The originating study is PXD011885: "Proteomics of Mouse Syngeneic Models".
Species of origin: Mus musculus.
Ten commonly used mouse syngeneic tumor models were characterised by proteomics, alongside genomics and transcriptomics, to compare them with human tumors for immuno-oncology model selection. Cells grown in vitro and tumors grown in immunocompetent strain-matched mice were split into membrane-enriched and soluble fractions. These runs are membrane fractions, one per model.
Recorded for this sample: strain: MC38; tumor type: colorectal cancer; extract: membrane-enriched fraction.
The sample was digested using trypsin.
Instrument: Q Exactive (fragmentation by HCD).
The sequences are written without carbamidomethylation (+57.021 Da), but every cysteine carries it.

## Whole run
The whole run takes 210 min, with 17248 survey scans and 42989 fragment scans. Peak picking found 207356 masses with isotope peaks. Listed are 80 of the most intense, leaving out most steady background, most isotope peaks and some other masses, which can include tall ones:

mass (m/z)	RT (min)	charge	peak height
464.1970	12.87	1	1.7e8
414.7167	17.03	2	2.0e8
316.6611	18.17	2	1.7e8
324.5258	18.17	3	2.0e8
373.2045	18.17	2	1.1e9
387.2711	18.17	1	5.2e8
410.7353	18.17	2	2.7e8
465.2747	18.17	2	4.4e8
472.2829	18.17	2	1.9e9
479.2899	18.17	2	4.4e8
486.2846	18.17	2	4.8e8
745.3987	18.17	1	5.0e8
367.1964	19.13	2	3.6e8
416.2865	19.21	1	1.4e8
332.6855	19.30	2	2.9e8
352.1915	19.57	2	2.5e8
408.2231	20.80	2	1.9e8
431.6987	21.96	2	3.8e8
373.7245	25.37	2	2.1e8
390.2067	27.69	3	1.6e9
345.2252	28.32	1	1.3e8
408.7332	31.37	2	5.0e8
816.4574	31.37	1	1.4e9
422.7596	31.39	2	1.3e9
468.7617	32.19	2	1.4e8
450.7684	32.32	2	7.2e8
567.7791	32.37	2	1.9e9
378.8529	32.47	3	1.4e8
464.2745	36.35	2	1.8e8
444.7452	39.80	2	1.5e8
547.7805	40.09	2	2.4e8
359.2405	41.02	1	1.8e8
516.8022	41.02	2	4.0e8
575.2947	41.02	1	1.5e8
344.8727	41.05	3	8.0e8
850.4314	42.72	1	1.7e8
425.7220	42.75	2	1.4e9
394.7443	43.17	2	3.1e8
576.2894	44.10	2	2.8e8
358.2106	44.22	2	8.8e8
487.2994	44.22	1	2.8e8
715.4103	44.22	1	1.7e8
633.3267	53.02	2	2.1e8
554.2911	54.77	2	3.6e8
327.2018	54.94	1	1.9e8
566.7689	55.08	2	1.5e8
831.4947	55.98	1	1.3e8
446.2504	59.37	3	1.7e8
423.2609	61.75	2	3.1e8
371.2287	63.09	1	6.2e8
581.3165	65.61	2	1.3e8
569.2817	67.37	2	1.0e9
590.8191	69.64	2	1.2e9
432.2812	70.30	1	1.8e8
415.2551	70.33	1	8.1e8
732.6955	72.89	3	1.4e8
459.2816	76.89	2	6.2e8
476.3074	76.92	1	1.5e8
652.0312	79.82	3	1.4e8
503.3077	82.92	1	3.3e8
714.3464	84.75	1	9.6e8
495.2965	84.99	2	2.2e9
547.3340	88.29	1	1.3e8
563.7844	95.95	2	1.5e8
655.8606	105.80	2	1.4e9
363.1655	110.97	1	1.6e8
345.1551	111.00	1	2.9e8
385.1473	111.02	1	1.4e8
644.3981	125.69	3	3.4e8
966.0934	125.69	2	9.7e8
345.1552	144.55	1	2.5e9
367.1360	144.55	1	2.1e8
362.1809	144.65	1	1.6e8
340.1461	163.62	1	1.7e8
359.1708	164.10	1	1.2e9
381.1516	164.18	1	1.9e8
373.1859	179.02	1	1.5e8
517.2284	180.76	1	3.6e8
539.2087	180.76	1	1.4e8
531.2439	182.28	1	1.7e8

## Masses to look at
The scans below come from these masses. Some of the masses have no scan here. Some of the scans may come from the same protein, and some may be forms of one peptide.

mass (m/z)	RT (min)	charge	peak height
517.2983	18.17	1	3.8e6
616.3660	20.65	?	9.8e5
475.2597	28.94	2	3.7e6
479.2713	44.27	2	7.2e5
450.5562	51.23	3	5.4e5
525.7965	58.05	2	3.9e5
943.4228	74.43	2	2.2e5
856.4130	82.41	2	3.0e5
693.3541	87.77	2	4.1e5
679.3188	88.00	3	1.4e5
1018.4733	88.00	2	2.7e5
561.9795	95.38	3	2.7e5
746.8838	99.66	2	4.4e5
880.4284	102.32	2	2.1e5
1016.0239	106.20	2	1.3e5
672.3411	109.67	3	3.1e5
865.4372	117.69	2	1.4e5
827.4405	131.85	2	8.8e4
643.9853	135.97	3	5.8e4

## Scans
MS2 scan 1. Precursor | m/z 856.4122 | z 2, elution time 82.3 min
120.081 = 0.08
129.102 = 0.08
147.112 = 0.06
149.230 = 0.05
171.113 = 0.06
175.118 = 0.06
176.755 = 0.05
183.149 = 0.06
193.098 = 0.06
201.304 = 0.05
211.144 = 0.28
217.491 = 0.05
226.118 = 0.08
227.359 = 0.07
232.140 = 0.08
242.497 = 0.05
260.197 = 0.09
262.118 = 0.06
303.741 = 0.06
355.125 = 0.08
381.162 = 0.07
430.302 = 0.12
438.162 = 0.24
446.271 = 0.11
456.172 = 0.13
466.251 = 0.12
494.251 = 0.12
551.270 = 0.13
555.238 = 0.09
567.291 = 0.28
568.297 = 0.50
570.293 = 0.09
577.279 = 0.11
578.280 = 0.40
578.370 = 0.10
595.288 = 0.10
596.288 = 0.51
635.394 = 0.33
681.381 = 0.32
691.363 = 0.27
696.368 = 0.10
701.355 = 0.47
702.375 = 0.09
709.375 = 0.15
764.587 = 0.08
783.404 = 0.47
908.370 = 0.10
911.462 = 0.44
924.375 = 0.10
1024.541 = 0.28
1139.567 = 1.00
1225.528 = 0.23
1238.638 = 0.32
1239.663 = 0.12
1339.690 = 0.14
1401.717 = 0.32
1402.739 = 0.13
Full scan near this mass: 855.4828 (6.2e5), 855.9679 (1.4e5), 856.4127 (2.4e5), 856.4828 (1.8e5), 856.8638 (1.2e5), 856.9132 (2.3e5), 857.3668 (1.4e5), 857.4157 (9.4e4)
Peptide call: EDQTVDIQSSYLTGR
Posterior probability: 99%
Source protein: a variant or close relative of Ferric-chelate reductase 1 (FRRS1, Q8K385)
Annotated peaks: {"y1": 175.118, "y2": 232.140, "y4": 446.271, "y6": 696.368, "y7": 783.404, "y8": 911.462, "y9": 1024.541, "y10": 1139.567, "y10++": 570.293, "y11": 1238.638, "y12": 1339.690, "b3-H2O": 355.125, "b4-H2O": 456.172, "b5-H2O": 555.238}

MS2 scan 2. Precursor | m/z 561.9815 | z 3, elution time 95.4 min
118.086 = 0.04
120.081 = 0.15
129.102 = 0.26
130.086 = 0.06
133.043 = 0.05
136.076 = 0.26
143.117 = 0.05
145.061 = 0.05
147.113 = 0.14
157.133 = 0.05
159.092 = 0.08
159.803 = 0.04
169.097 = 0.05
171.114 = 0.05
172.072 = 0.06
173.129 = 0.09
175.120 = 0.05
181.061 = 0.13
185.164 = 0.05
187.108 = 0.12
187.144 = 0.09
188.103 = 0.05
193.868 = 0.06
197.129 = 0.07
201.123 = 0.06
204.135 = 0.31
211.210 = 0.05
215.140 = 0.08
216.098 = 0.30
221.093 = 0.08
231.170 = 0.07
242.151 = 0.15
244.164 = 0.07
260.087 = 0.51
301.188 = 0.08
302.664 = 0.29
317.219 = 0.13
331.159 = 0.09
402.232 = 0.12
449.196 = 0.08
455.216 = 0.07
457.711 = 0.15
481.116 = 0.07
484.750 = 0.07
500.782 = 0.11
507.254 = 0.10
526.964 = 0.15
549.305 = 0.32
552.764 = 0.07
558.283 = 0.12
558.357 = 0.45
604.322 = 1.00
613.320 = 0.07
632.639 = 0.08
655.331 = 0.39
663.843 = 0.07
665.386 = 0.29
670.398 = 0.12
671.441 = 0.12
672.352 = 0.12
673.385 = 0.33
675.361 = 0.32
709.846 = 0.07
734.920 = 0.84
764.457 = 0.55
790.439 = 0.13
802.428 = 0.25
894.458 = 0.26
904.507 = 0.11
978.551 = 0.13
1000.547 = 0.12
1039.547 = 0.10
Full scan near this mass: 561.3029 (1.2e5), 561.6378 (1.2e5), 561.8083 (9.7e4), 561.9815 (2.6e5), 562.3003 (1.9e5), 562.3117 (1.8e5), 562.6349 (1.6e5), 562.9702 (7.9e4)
Peptide call: SQEGRPMQVIGALIGK
Posterior probability: 99%
Source protein: COP9 signalosome complex subunit 6 (Cops6, O88545)
Annotated peaks: {"y1": 147.113, "y2": 204.135, "y3": 317.219, "y6": 558.357, "y7": 671.441, "y13++": 670.398, "y14++": 734.920, "b2": 216.098, "b8++": 457.711, "y1-H2O": 129.102, "y1-NH3": 130.086, "y2-NH3": 187.108, "y15-NH3++": 790.439, "b8-NH3++": 449.196, "a2": 188.103, "int. IGA": 242.151}

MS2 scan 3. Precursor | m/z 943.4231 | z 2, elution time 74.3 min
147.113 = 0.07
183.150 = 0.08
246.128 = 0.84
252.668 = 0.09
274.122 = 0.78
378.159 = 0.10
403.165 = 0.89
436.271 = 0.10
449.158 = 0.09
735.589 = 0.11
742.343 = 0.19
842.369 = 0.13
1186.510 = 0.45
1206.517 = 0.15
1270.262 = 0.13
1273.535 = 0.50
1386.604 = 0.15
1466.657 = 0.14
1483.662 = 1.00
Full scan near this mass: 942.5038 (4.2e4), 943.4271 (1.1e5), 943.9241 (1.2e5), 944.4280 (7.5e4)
Peptide call: CLEPLSSEQGNMEYTK
Posterior probability: 90%
Source protein: HEAT repeat-containing protein 1 (Heatr1, G3X9B1)
Annotated peaks: {"y1": 147.113, "y7": 842.369, "y10": 1186.510, "y11": 1273.535, "y12": 1386.604, "y13": 1483.662, "y13++": 742.343, "b2": 274.122, "b3": 403.165, "y13-NH3": 1466.657, "a2": 246.128}

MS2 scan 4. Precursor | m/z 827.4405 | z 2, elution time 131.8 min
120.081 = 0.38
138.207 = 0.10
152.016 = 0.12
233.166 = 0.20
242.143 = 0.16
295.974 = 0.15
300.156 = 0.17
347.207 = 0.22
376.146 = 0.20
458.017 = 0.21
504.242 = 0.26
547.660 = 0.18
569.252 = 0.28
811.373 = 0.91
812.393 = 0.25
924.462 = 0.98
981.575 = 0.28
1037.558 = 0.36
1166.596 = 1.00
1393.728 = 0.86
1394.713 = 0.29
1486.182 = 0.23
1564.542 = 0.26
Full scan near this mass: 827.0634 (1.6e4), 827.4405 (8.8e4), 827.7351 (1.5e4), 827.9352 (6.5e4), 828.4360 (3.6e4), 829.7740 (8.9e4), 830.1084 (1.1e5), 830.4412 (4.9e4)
Peptide call: IFGGLEIIELACYR
Posterior probability: 90%
Source protein: Lysocardiolipin acyltransferase 1 (Lclat1, Q3UN02)
Annotated peaks: {"y4": 569.252, "y6": 811.373, "y7": 924.462, "y8": 1037.558, "y9": 1166.596, "y12": 1393.728, "a2": 233.166, "int. GLE": 300.156, "immonium F": 120.081}

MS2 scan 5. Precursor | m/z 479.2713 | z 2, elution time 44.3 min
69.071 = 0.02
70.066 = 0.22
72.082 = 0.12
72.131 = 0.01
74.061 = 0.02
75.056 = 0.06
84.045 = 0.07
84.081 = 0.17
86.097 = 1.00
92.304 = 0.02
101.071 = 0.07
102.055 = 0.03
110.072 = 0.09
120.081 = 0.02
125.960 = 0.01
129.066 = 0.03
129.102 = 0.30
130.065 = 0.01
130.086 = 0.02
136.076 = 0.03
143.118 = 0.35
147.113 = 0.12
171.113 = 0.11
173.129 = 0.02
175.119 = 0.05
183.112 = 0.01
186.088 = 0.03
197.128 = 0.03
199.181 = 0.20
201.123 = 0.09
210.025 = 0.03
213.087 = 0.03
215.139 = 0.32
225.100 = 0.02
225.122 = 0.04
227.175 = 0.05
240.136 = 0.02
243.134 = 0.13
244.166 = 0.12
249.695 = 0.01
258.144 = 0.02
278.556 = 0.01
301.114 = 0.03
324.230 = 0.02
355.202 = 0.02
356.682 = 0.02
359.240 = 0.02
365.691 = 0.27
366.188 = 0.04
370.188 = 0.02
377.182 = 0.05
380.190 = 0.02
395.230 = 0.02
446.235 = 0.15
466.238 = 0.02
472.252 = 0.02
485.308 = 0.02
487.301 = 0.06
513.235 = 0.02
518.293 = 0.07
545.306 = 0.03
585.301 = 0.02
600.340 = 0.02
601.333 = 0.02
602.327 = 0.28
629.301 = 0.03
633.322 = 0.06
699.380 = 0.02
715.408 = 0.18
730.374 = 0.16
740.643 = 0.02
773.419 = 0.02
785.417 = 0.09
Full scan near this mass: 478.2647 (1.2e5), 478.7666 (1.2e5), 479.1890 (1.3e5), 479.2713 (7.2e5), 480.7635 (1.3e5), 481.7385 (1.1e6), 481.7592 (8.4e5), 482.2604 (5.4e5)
Peptide call: EIIGVGNQK
Posterior probability: 85%
Source protein: HEAT repeat-containing protein 1 (Heatr1, G3X9B1)
Annotated peaks: {"y1": 147.113, "y4": 446.235, "y5": 545.306, "y6": 602.327, "y7": 715.408, "b2": 243.134, "y1-H2O": 129.102, "y1-NH3": 130.086, "y2-NH3": 258.144, "y6-NH3": 585.301, "b2-H2O": 225.122, "b4-H2O": 395.230, "a1": 102.055, "a2": 215.139, "int. IG-CO": 143.118, "int. IG": 171.113, "int. II-CO": 199.181, "int. II": 227.175, "immonium V": 72.082, "immonium E-H2O": 84.045, "immonium K-NH3": 84.081, "immonium L/I": 86.097, "immonium Q": 101.071}

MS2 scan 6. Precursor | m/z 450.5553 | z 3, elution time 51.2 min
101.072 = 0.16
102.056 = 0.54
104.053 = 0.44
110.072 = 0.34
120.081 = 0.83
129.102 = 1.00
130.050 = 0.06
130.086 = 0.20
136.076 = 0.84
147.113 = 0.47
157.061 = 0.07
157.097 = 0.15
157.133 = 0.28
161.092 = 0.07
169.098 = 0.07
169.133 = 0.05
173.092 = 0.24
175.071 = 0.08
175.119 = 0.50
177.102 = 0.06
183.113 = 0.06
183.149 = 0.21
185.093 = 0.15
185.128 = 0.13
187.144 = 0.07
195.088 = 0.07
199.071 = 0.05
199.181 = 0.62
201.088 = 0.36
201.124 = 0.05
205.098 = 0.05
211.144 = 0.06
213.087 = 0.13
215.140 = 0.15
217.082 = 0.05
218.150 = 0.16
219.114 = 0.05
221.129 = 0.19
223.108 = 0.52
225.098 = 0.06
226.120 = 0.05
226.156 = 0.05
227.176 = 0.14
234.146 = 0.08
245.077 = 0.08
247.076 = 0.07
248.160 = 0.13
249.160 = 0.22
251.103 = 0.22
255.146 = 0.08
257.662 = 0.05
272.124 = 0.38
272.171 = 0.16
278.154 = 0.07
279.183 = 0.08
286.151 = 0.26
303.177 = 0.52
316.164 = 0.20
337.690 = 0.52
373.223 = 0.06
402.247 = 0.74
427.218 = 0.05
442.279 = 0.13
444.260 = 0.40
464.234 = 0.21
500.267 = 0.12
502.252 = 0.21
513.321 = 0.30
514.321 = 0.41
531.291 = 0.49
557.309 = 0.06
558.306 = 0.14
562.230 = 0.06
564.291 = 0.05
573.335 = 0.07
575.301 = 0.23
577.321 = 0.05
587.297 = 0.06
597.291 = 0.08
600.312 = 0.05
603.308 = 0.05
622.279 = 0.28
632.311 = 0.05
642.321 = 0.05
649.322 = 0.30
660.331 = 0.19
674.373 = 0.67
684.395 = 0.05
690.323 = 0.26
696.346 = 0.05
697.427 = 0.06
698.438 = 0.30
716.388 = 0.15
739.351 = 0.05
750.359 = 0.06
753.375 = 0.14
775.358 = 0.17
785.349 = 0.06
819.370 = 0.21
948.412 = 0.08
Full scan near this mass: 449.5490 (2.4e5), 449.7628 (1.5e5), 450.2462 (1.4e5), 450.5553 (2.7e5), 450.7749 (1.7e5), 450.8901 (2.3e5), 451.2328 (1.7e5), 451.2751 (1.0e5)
Peptide call: KPAFMDEEVQR
Posterior probability: 99%
Source protein: Small ribosomal subunit protein mS22 (Mrps22, Q9CXW2)
Annotated peaks: {"y1": 175.119, "y2": 303.177, "y3": 402.247, "y4": 531.291, "y5": 660.331, "y6": 775.358, "b2": 226.156, "b4": 444.260, "b5": 575.301, "b6": 690.323, "b7": 819.370, "b8": 948.412, "y2-NH3": 286.151, "y5-H2O": 642.321, "b3-H2O": 279.183, "int. PAF": 316.164, "int. PAFMD": 562.230, "immonium Q": 101.072, "immonium E": 102.056, "immonium M": 104.053, "immonium F": 120.081}

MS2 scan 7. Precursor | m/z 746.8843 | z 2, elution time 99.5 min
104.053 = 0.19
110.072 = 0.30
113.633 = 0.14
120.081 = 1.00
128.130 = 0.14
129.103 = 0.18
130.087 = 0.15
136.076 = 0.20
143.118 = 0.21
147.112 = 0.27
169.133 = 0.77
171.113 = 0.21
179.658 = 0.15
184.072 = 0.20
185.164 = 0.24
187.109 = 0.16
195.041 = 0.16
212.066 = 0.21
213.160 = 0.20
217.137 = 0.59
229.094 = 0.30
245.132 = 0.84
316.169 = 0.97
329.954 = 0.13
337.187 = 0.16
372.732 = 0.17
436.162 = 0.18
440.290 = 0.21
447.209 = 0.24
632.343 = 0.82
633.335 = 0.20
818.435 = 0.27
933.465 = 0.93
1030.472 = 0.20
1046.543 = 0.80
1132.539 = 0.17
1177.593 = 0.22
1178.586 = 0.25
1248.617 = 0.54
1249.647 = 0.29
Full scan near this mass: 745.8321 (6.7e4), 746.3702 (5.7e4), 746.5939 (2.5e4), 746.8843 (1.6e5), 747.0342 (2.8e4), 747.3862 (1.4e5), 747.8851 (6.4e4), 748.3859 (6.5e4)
Peptide call: LMAMIDSVGPMTVK
Posterior probability: 99%
Source protein: Testis-expressed protein 101 (Tex101, Q9JMI7)
Annotated peaks: {"y1": 147.112, "y6": 632.343, "y8": 818.435, "y9": 933.465, "y10": 1046.543, "y11": 1177.593, "y12": 1248.617, "b2": 245.132, "b3": 316.169, "b4": 447.209, "y1-H2O": 129.103, "y1-NH3": 130.087, "a2": 217.137, "int. SV": 187.109, "immonium M": 104.053}

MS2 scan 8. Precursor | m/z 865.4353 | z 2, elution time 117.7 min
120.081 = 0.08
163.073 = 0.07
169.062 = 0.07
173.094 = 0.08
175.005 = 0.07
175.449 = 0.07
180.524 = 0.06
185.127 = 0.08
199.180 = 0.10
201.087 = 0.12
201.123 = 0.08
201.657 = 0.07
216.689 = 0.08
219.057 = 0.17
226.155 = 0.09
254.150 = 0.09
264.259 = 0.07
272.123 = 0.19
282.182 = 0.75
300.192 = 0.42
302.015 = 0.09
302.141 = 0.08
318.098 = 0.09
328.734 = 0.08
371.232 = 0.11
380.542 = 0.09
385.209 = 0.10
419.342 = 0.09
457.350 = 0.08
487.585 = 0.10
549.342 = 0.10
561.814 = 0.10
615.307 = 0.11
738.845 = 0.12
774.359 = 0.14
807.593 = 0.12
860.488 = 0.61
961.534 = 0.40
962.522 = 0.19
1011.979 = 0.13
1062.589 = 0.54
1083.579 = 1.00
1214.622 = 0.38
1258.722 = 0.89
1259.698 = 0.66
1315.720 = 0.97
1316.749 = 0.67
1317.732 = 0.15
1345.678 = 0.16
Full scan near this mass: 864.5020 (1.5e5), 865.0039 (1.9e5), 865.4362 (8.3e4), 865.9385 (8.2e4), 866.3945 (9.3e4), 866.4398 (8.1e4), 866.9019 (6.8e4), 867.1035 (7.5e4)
Peptide call: AEALMMPLVDQLENR
Posterior probability: 90%
Source protein: HEAT repeat-containing protein 1 (Heatr1, G3X9B1)
Annotated peaks: {"y6": 774.359, "y9": 1083.579, "y10": 1214.622, "y11": 1345.678, "b2": 201.087, "b3": 272.123, "b4": 385.209, "a2": 173.094}
Likely interfering peptide: VSLLGPVTTPEFQLVK, 2+, precursor 864.50. Ions: b3 300.192, y7 860.488, y8 961.534, y9 1062.589, y12 1315.720

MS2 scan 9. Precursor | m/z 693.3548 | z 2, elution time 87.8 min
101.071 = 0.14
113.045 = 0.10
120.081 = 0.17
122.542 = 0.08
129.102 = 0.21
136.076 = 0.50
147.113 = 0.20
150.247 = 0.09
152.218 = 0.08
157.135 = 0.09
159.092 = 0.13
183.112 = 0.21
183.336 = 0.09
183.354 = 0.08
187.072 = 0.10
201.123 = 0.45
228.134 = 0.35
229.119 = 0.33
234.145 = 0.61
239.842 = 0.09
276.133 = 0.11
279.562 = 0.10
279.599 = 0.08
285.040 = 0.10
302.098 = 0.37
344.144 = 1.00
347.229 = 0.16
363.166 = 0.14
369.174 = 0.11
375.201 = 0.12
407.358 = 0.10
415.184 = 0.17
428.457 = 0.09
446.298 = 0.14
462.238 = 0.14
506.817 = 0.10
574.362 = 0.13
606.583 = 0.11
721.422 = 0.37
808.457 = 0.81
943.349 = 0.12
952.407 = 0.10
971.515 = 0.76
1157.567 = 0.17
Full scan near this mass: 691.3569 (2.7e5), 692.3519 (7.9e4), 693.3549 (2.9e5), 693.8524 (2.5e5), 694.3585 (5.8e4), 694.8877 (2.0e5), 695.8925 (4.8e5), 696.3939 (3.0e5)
Peptide call: LDDAYSFQVISK
Posterior probability: 99%
Source protein: HEAT repeat-containing protein 1 (Heatr1, G3X9B1)
Annotated peaks: {"y1": 147.113, "y2": 234.145, "y3": 347.229, "y4": 446.298, "y5": 574.362, "y6": 721.422, "y7": 808.457, "y8": 971.515, "y10": 1157.567, "b2": 229.119, "b3": 344.144, "b4": 415.184, "y1-H2O": 129.102, "a2": 201.123, "int. DA": 187.072, "int. QV": 228.134, "int. FQ": 276.133, "int. DDA": 302.098, "int. SFQ": 363.166, "int. FQV": 375.201, "int. SFQV": 462.238, "immonium Q": 101.071, "immonium F": 120.081, "immonium Y": 136.076}

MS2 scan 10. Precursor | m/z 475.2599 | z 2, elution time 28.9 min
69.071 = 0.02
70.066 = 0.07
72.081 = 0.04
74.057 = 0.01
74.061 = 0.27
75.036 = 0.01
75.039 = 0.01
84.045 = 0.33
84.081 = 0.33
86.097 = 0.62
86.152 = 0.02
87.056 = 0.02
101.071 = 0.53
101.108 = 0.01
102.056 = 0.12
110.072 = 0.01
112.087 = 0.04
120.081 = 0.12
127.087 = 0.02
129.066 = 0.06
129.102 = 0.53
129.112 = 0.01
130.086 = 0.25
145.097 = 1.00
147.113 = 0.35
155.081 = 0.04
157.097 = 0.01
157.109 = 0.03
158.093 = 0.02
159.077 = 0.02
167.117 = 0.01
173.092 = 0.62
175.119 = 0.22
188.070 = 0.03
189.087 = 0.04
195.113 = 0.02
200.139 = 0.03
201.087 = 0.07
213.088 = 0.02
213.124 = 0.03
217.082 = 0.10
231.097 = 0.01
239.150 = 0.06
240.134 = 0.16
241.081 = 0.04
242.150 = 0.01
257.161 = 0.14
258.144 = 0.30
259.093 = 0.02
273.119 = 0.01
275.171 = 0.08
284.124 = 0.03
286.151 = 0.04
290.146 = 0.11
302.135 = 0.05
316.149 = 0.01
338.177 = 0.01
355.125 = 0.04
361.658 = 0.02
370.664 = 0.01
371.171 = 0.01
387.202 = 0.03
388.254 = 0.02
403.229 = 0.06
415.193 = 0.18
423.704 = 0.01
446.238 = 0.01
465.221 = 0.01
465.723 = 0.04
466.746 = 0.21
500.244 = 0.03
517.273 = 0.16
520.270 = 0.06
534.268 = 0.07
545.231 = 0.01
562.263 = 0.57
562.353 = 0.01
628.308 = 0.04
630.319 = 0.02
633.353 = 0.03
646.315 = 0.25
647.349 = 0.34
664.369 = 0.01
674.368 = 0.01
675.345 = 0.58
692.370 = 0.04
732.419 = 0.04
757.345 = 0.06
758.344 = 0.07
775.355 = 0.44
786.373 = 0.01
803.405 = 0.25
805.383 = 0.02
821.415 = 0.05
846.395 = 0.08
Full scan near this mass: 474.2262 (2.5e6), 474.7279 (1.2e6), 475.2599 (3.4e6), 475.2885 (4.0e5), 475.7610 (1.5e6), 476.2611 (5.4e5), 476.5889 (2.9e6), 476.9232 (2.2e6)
Peptide call: REEFIQK
Posterior probability: 99%
Source protein: Signal recognition particle receptor subunit alpha (Srpra, Q9DBG7)
Annotated peaks: {"y1": 147.113, "y2": 275.171, "y3": 388.254, "y5": 664.369, "b2": 286.151, "b3": 415.193, "b4": 562.263, "b5": 675.345, "b5++": 338.177, "b6": 803.405, "y1-H2O": 129.102, "y1-NH3": 130.086, "y2-H2O": 257.161, "y2-NH3": 258.144, "b4-NH3": 545.231, "b4-NH3++": 273.119, "b6-NH3": 786.373, "a1": 129.112, "a3": 387.202, "a4": 534.268, "a5": 647.349, "parent-NH3++": 466.746, "immonium E-H2O": 84.045, "immonium K-NH3": 84.081, "immonium L/I": 86.097, "immonium Q": 101.071, "immonium K": 101.108, "immonium E": 102.056, "immonium R-NH3": 112.087, "immonium F": 120.081}

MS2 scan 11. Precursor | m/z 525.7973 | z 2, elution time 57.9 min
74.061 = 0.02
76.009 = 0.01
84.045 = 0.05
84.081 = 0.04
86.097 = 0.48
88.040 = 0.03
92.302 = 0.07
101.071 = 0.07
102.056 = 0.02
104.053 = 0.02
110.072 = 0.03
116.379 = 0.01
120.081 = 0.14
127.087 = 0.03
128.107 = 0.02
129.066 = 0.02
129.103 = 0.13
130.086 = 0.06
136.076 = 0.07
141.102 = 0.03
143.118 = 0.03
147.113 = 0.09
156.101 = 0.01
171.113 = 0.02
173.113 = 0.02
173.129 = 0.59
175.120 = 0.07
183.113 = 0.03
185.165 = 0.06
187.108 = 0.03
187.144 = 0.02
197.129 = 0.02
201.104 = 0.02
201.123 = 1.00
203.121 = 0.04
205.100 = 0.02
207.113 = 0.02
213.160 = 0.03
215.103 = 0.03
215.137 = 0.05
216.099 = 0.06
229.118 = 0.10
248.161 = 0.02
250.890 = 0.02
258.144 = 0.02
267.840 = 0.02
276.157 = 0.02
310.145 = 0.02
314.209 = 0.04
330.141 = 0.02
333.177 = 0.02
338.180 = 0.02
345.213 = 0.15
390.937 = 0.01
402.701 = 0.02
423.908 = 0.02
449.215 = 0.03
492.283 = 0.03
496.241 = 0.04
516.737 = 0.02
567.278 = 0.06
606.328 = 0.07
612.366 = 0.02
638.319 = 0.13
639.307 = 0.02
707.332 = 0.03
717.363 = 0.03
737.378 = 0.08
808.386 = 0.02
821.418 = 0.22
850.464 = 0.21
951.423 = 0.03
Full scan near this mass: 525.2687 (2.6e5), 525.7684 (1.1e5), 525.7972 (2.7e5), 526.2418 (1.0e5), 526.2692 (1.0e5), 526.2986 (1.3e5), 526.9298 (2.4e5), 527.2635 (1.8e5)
Peptide call: TVLVAAYGEK
Posterior probability: 99%
Source protein: HEAT repeat-containing protein 1 (Heatr1, G3X9B1)
Annotated peaks: {"y1": 147.113, "y2": 276.157, "y3": 333.177, "y4": 496.241, "y5": 567.278, "y6": 638.319, "y7": 737.378, "y8": 850.464, "b2": 201.123, "b3": 314.209, "y1-H2O": 129.103, "y1-NH3": 130.086, "y2-H2O": 258.144, "b2-H2O": 183.113, "a1": 74.061, "a2": 173.129, "int. VA-CO": 143.118, "int. VA": 171.113, "int. VL-CO": 185.165, "int. VL": 213.160, "immonium E-H2O": 84.045, "immonium K-NH3": 84.081, "immonium L/I": 86.097, "immonium E": 102.056, "immonium Y": 136.076}
Likely interfering peptide: DISQNFPTK, 2+, precursor 525.27. Ions: b2 229.118, y2 248.161, y3 345.213, y4 492.283, y5 606.328, y7 821.418

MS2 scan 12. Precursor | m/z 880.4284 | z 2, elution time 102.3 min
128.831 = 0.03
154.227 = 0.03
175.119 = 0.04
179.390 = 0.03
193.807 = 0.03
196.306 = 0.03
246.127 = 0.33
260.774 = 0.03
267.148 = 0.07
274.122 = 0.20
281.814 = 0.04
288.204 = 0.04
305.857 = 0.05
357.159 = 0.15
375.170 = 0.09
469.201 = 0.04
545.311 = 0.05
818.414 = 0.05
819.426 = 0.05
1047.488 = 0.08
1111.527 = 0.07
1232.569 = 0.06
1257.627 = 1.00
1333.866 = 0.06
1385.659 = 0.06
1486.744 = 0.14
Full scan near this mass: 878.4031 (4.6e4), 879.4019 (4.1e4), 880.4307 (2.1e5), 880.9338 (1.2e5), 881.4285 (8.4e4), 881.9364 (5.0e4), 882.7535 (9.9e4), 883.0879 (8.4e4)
Peptide call: CLTQPLNDLCQELR
Posterior probability: 99%
Source protein: Retinoic acid early-inducible protein 1-epsilon (Raet1e, Q9CZQ6)
Annotated peaks: {"y1": 175.119, "y2": 288.204, "y4": 545.311, "y6": 818.414, "y8": 1047.488, "y10": 1257.627, "y12": 1486.744, "b2": 274.122, "b3": 375.170, "b3-H2O": 357.159, "a2": 246.127}

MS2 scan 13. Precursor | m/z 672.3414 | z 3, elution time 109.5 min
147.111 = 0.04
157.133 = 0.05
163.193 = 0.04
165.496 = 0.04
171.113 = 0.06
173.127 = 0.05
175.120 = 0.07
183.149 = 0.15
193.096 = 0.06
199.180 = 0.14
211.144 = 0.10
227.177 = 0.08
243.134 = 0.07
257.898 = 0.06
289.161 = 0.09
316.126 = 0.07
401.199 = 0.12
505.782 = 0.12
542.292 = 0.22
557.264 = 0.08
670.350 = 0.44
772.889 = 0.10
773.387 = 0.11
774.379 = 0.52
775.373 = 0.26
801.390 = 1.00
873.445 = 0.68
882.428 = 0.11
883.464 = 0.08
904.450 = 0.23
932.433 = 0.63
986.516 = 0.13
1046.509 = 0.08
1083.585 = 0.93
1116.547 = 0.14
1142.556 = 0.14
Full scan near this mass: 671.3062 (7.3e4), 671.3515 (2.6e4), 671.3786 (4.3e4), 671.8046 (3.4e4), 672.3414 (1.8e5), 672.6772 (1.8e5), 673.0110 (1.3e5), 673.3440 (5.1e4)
Against scan 8, the neutral mass is about 285.15 Da heavier. Recurring here: scan 8's y9. Shifted by that mass: scan 8's b3 to 557.264 (b5 here), b4 to 670.350 (b6 here).
Peptide call: ERAEALMMPLVDQLENR
Posterior probability: 99%
Source protein: HEAT repeat-containing protein 1 (Heatr1, G3X9B1)
Annotated peaks: {"y1": 175.120, "y2": 289.161, "y6": 774.379, "y7": 873.445, "y8": 986.516, "y9": 1083.585, "y9++": 542.292, "b5": 557.264, "b6": 670.350, "b7": 801.390, "b7++": 401.199, "b8": 932.433, "b10": 1142.556, "int. PL-CO": 183.149, "int. PL": 211.144, "int. LE": 243.134}

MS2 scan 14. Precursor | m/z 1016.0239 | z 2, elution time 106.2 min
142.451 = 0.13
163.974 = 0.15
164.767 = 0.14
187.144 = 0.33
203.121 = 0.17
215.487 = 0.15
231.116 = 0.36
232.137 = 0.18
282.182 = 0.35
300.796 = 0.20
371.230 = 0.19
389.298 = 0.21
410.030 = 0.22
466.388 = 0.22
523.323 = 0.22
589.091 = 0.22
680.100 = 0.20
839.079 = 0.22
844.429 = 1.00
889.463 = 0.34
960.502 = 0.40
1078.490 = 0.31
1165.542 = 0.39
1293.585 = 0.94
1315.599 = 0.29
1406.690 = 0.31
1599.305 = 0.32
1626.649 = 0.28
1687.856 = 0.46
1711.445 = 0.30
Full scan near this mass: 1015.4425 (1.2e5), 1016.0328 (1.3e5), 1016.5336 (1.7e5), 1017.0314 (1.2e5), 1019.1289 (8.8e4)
Peptide call: MVIPALIQSDTGDSVEVTR
Posterior probability: 90%
Source protein: HEAT repeat-containing protein 1 (Heatr1, G3X9B1)
Annotated peaks: {"y10": 1078.490, "y11": 1165.542, "y12": 1293.585, "y13": 1406.690, "y16": 1687.856, "y16++": 844.429, "b2": 231.116, "a2": 203.121, "int. IPA": 282.182, "int. PALIQ": 523.323}

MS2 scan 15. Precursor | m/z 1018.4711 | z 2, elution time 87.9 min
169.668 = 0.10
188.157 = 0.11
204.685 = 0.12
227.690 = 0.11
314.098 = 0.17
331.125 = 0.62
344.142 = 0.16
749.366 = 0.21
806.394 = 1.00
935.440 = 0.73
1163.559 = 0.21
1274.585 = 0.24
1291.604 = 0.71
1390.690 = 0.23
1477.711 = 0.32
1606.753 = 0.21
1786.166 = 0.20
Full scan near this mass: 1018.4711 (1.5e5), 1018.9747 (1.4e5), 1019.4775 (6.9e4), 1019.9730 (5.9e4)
Peptide call: SQDVESVQEVEGPYWQR
Posterior probability: 99%
Source protein: HEAT repeat-containing protein 1 (Heatr1, G3X9B1)
Annotated peaks: {"y5": 749.366, "y6": 806.394, "y7": 935.440, "y9": 1163.559, "y10": 1291.604, "y11": 1390.690, "y12": 1477.711, "y13": 1606.753, "b3": 331.125, "y10-NH3": 1274.585, "b3-NH3": 314.098}

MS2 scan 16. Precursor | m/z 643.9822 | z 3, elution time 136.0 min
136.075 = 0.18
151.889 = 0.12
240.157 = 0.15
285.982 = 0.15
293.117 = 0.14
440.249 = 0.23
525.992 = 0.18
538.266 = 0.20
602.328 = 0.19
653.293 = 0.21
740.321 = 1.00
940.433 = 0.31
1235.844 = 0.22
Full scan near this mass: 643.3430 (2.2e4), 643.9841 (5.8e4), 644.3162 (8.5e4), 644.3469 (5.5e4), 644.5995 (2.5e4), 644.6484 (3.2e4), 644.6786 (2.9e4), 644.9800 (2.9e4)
Peptide call: QLLCTVFQSLSDFESR
Posterior probability: 90%
Source protein: UTP20 small subunit processome component (Utp20, E9QK83)
Annotated peaks: {"y4": 538.266, "y5": 653.293, "y6": 740.321, "y8": 940.433}

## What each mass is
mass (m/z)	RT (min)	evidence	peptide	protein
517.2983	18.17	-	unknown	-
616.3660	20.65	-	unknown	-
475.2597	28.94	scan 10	REEFIQK	Srpra
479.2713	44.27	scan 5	EIIGVGNQK	Heatr1
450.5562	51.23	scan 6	KPAFMDEEVQR	Mrps22
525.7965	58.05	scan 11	TVLVAAYGEK	Heatr1
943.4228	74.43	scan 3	CLEPLSSEQGNMEYTK	Heatr1
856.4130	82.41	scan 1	EDQTVDIQSSYLTGR	a variant or close relative of FRRS1
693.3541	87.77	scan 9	LDDAYSFQVISK	Heatr1
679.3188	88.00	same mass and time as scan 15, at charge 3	SQDVESVQEVEGPYWQR	Heatr1
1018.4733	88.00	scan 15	SQDVESVQEVEGPYWQR	Heatr1
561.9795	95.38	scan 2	SQEGRPMQVIGALIGK	Cops6
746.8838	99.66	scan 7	LMAMIDSVGPMTVK	Tex101
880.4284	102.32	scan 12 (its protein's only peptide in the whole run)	CLTQPLNDLCQELR	Raet1e (rests on one peptide)
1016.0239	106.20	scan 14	MVIPALIQSDTGDSVEVTR	Heatr1
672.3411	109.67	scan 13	ERAEALMMPLVDQLENR	Heatr1
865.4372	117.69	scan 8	AEALMMPLVDQLENR	Heatr1
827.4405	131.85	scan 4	IFGGLEIIELACYR	Lclat1
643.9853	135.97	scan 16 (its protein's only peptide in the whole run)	QLLCTVFQSLSDFESR	Utp20 (rests on one peptide)

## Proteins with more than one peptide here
- Scans 3, 5, 8, 9, 11, 13, 14 and 15: 8 peptides of HEAT repeat-containing protein 1 (Heatr1, G3X9B1). These scans cover residues 655-663, 1190-1206, 1237-1252, 1337-1348, 1352-1370, 1427-1436 and 2013-2029 of its 2143 residues.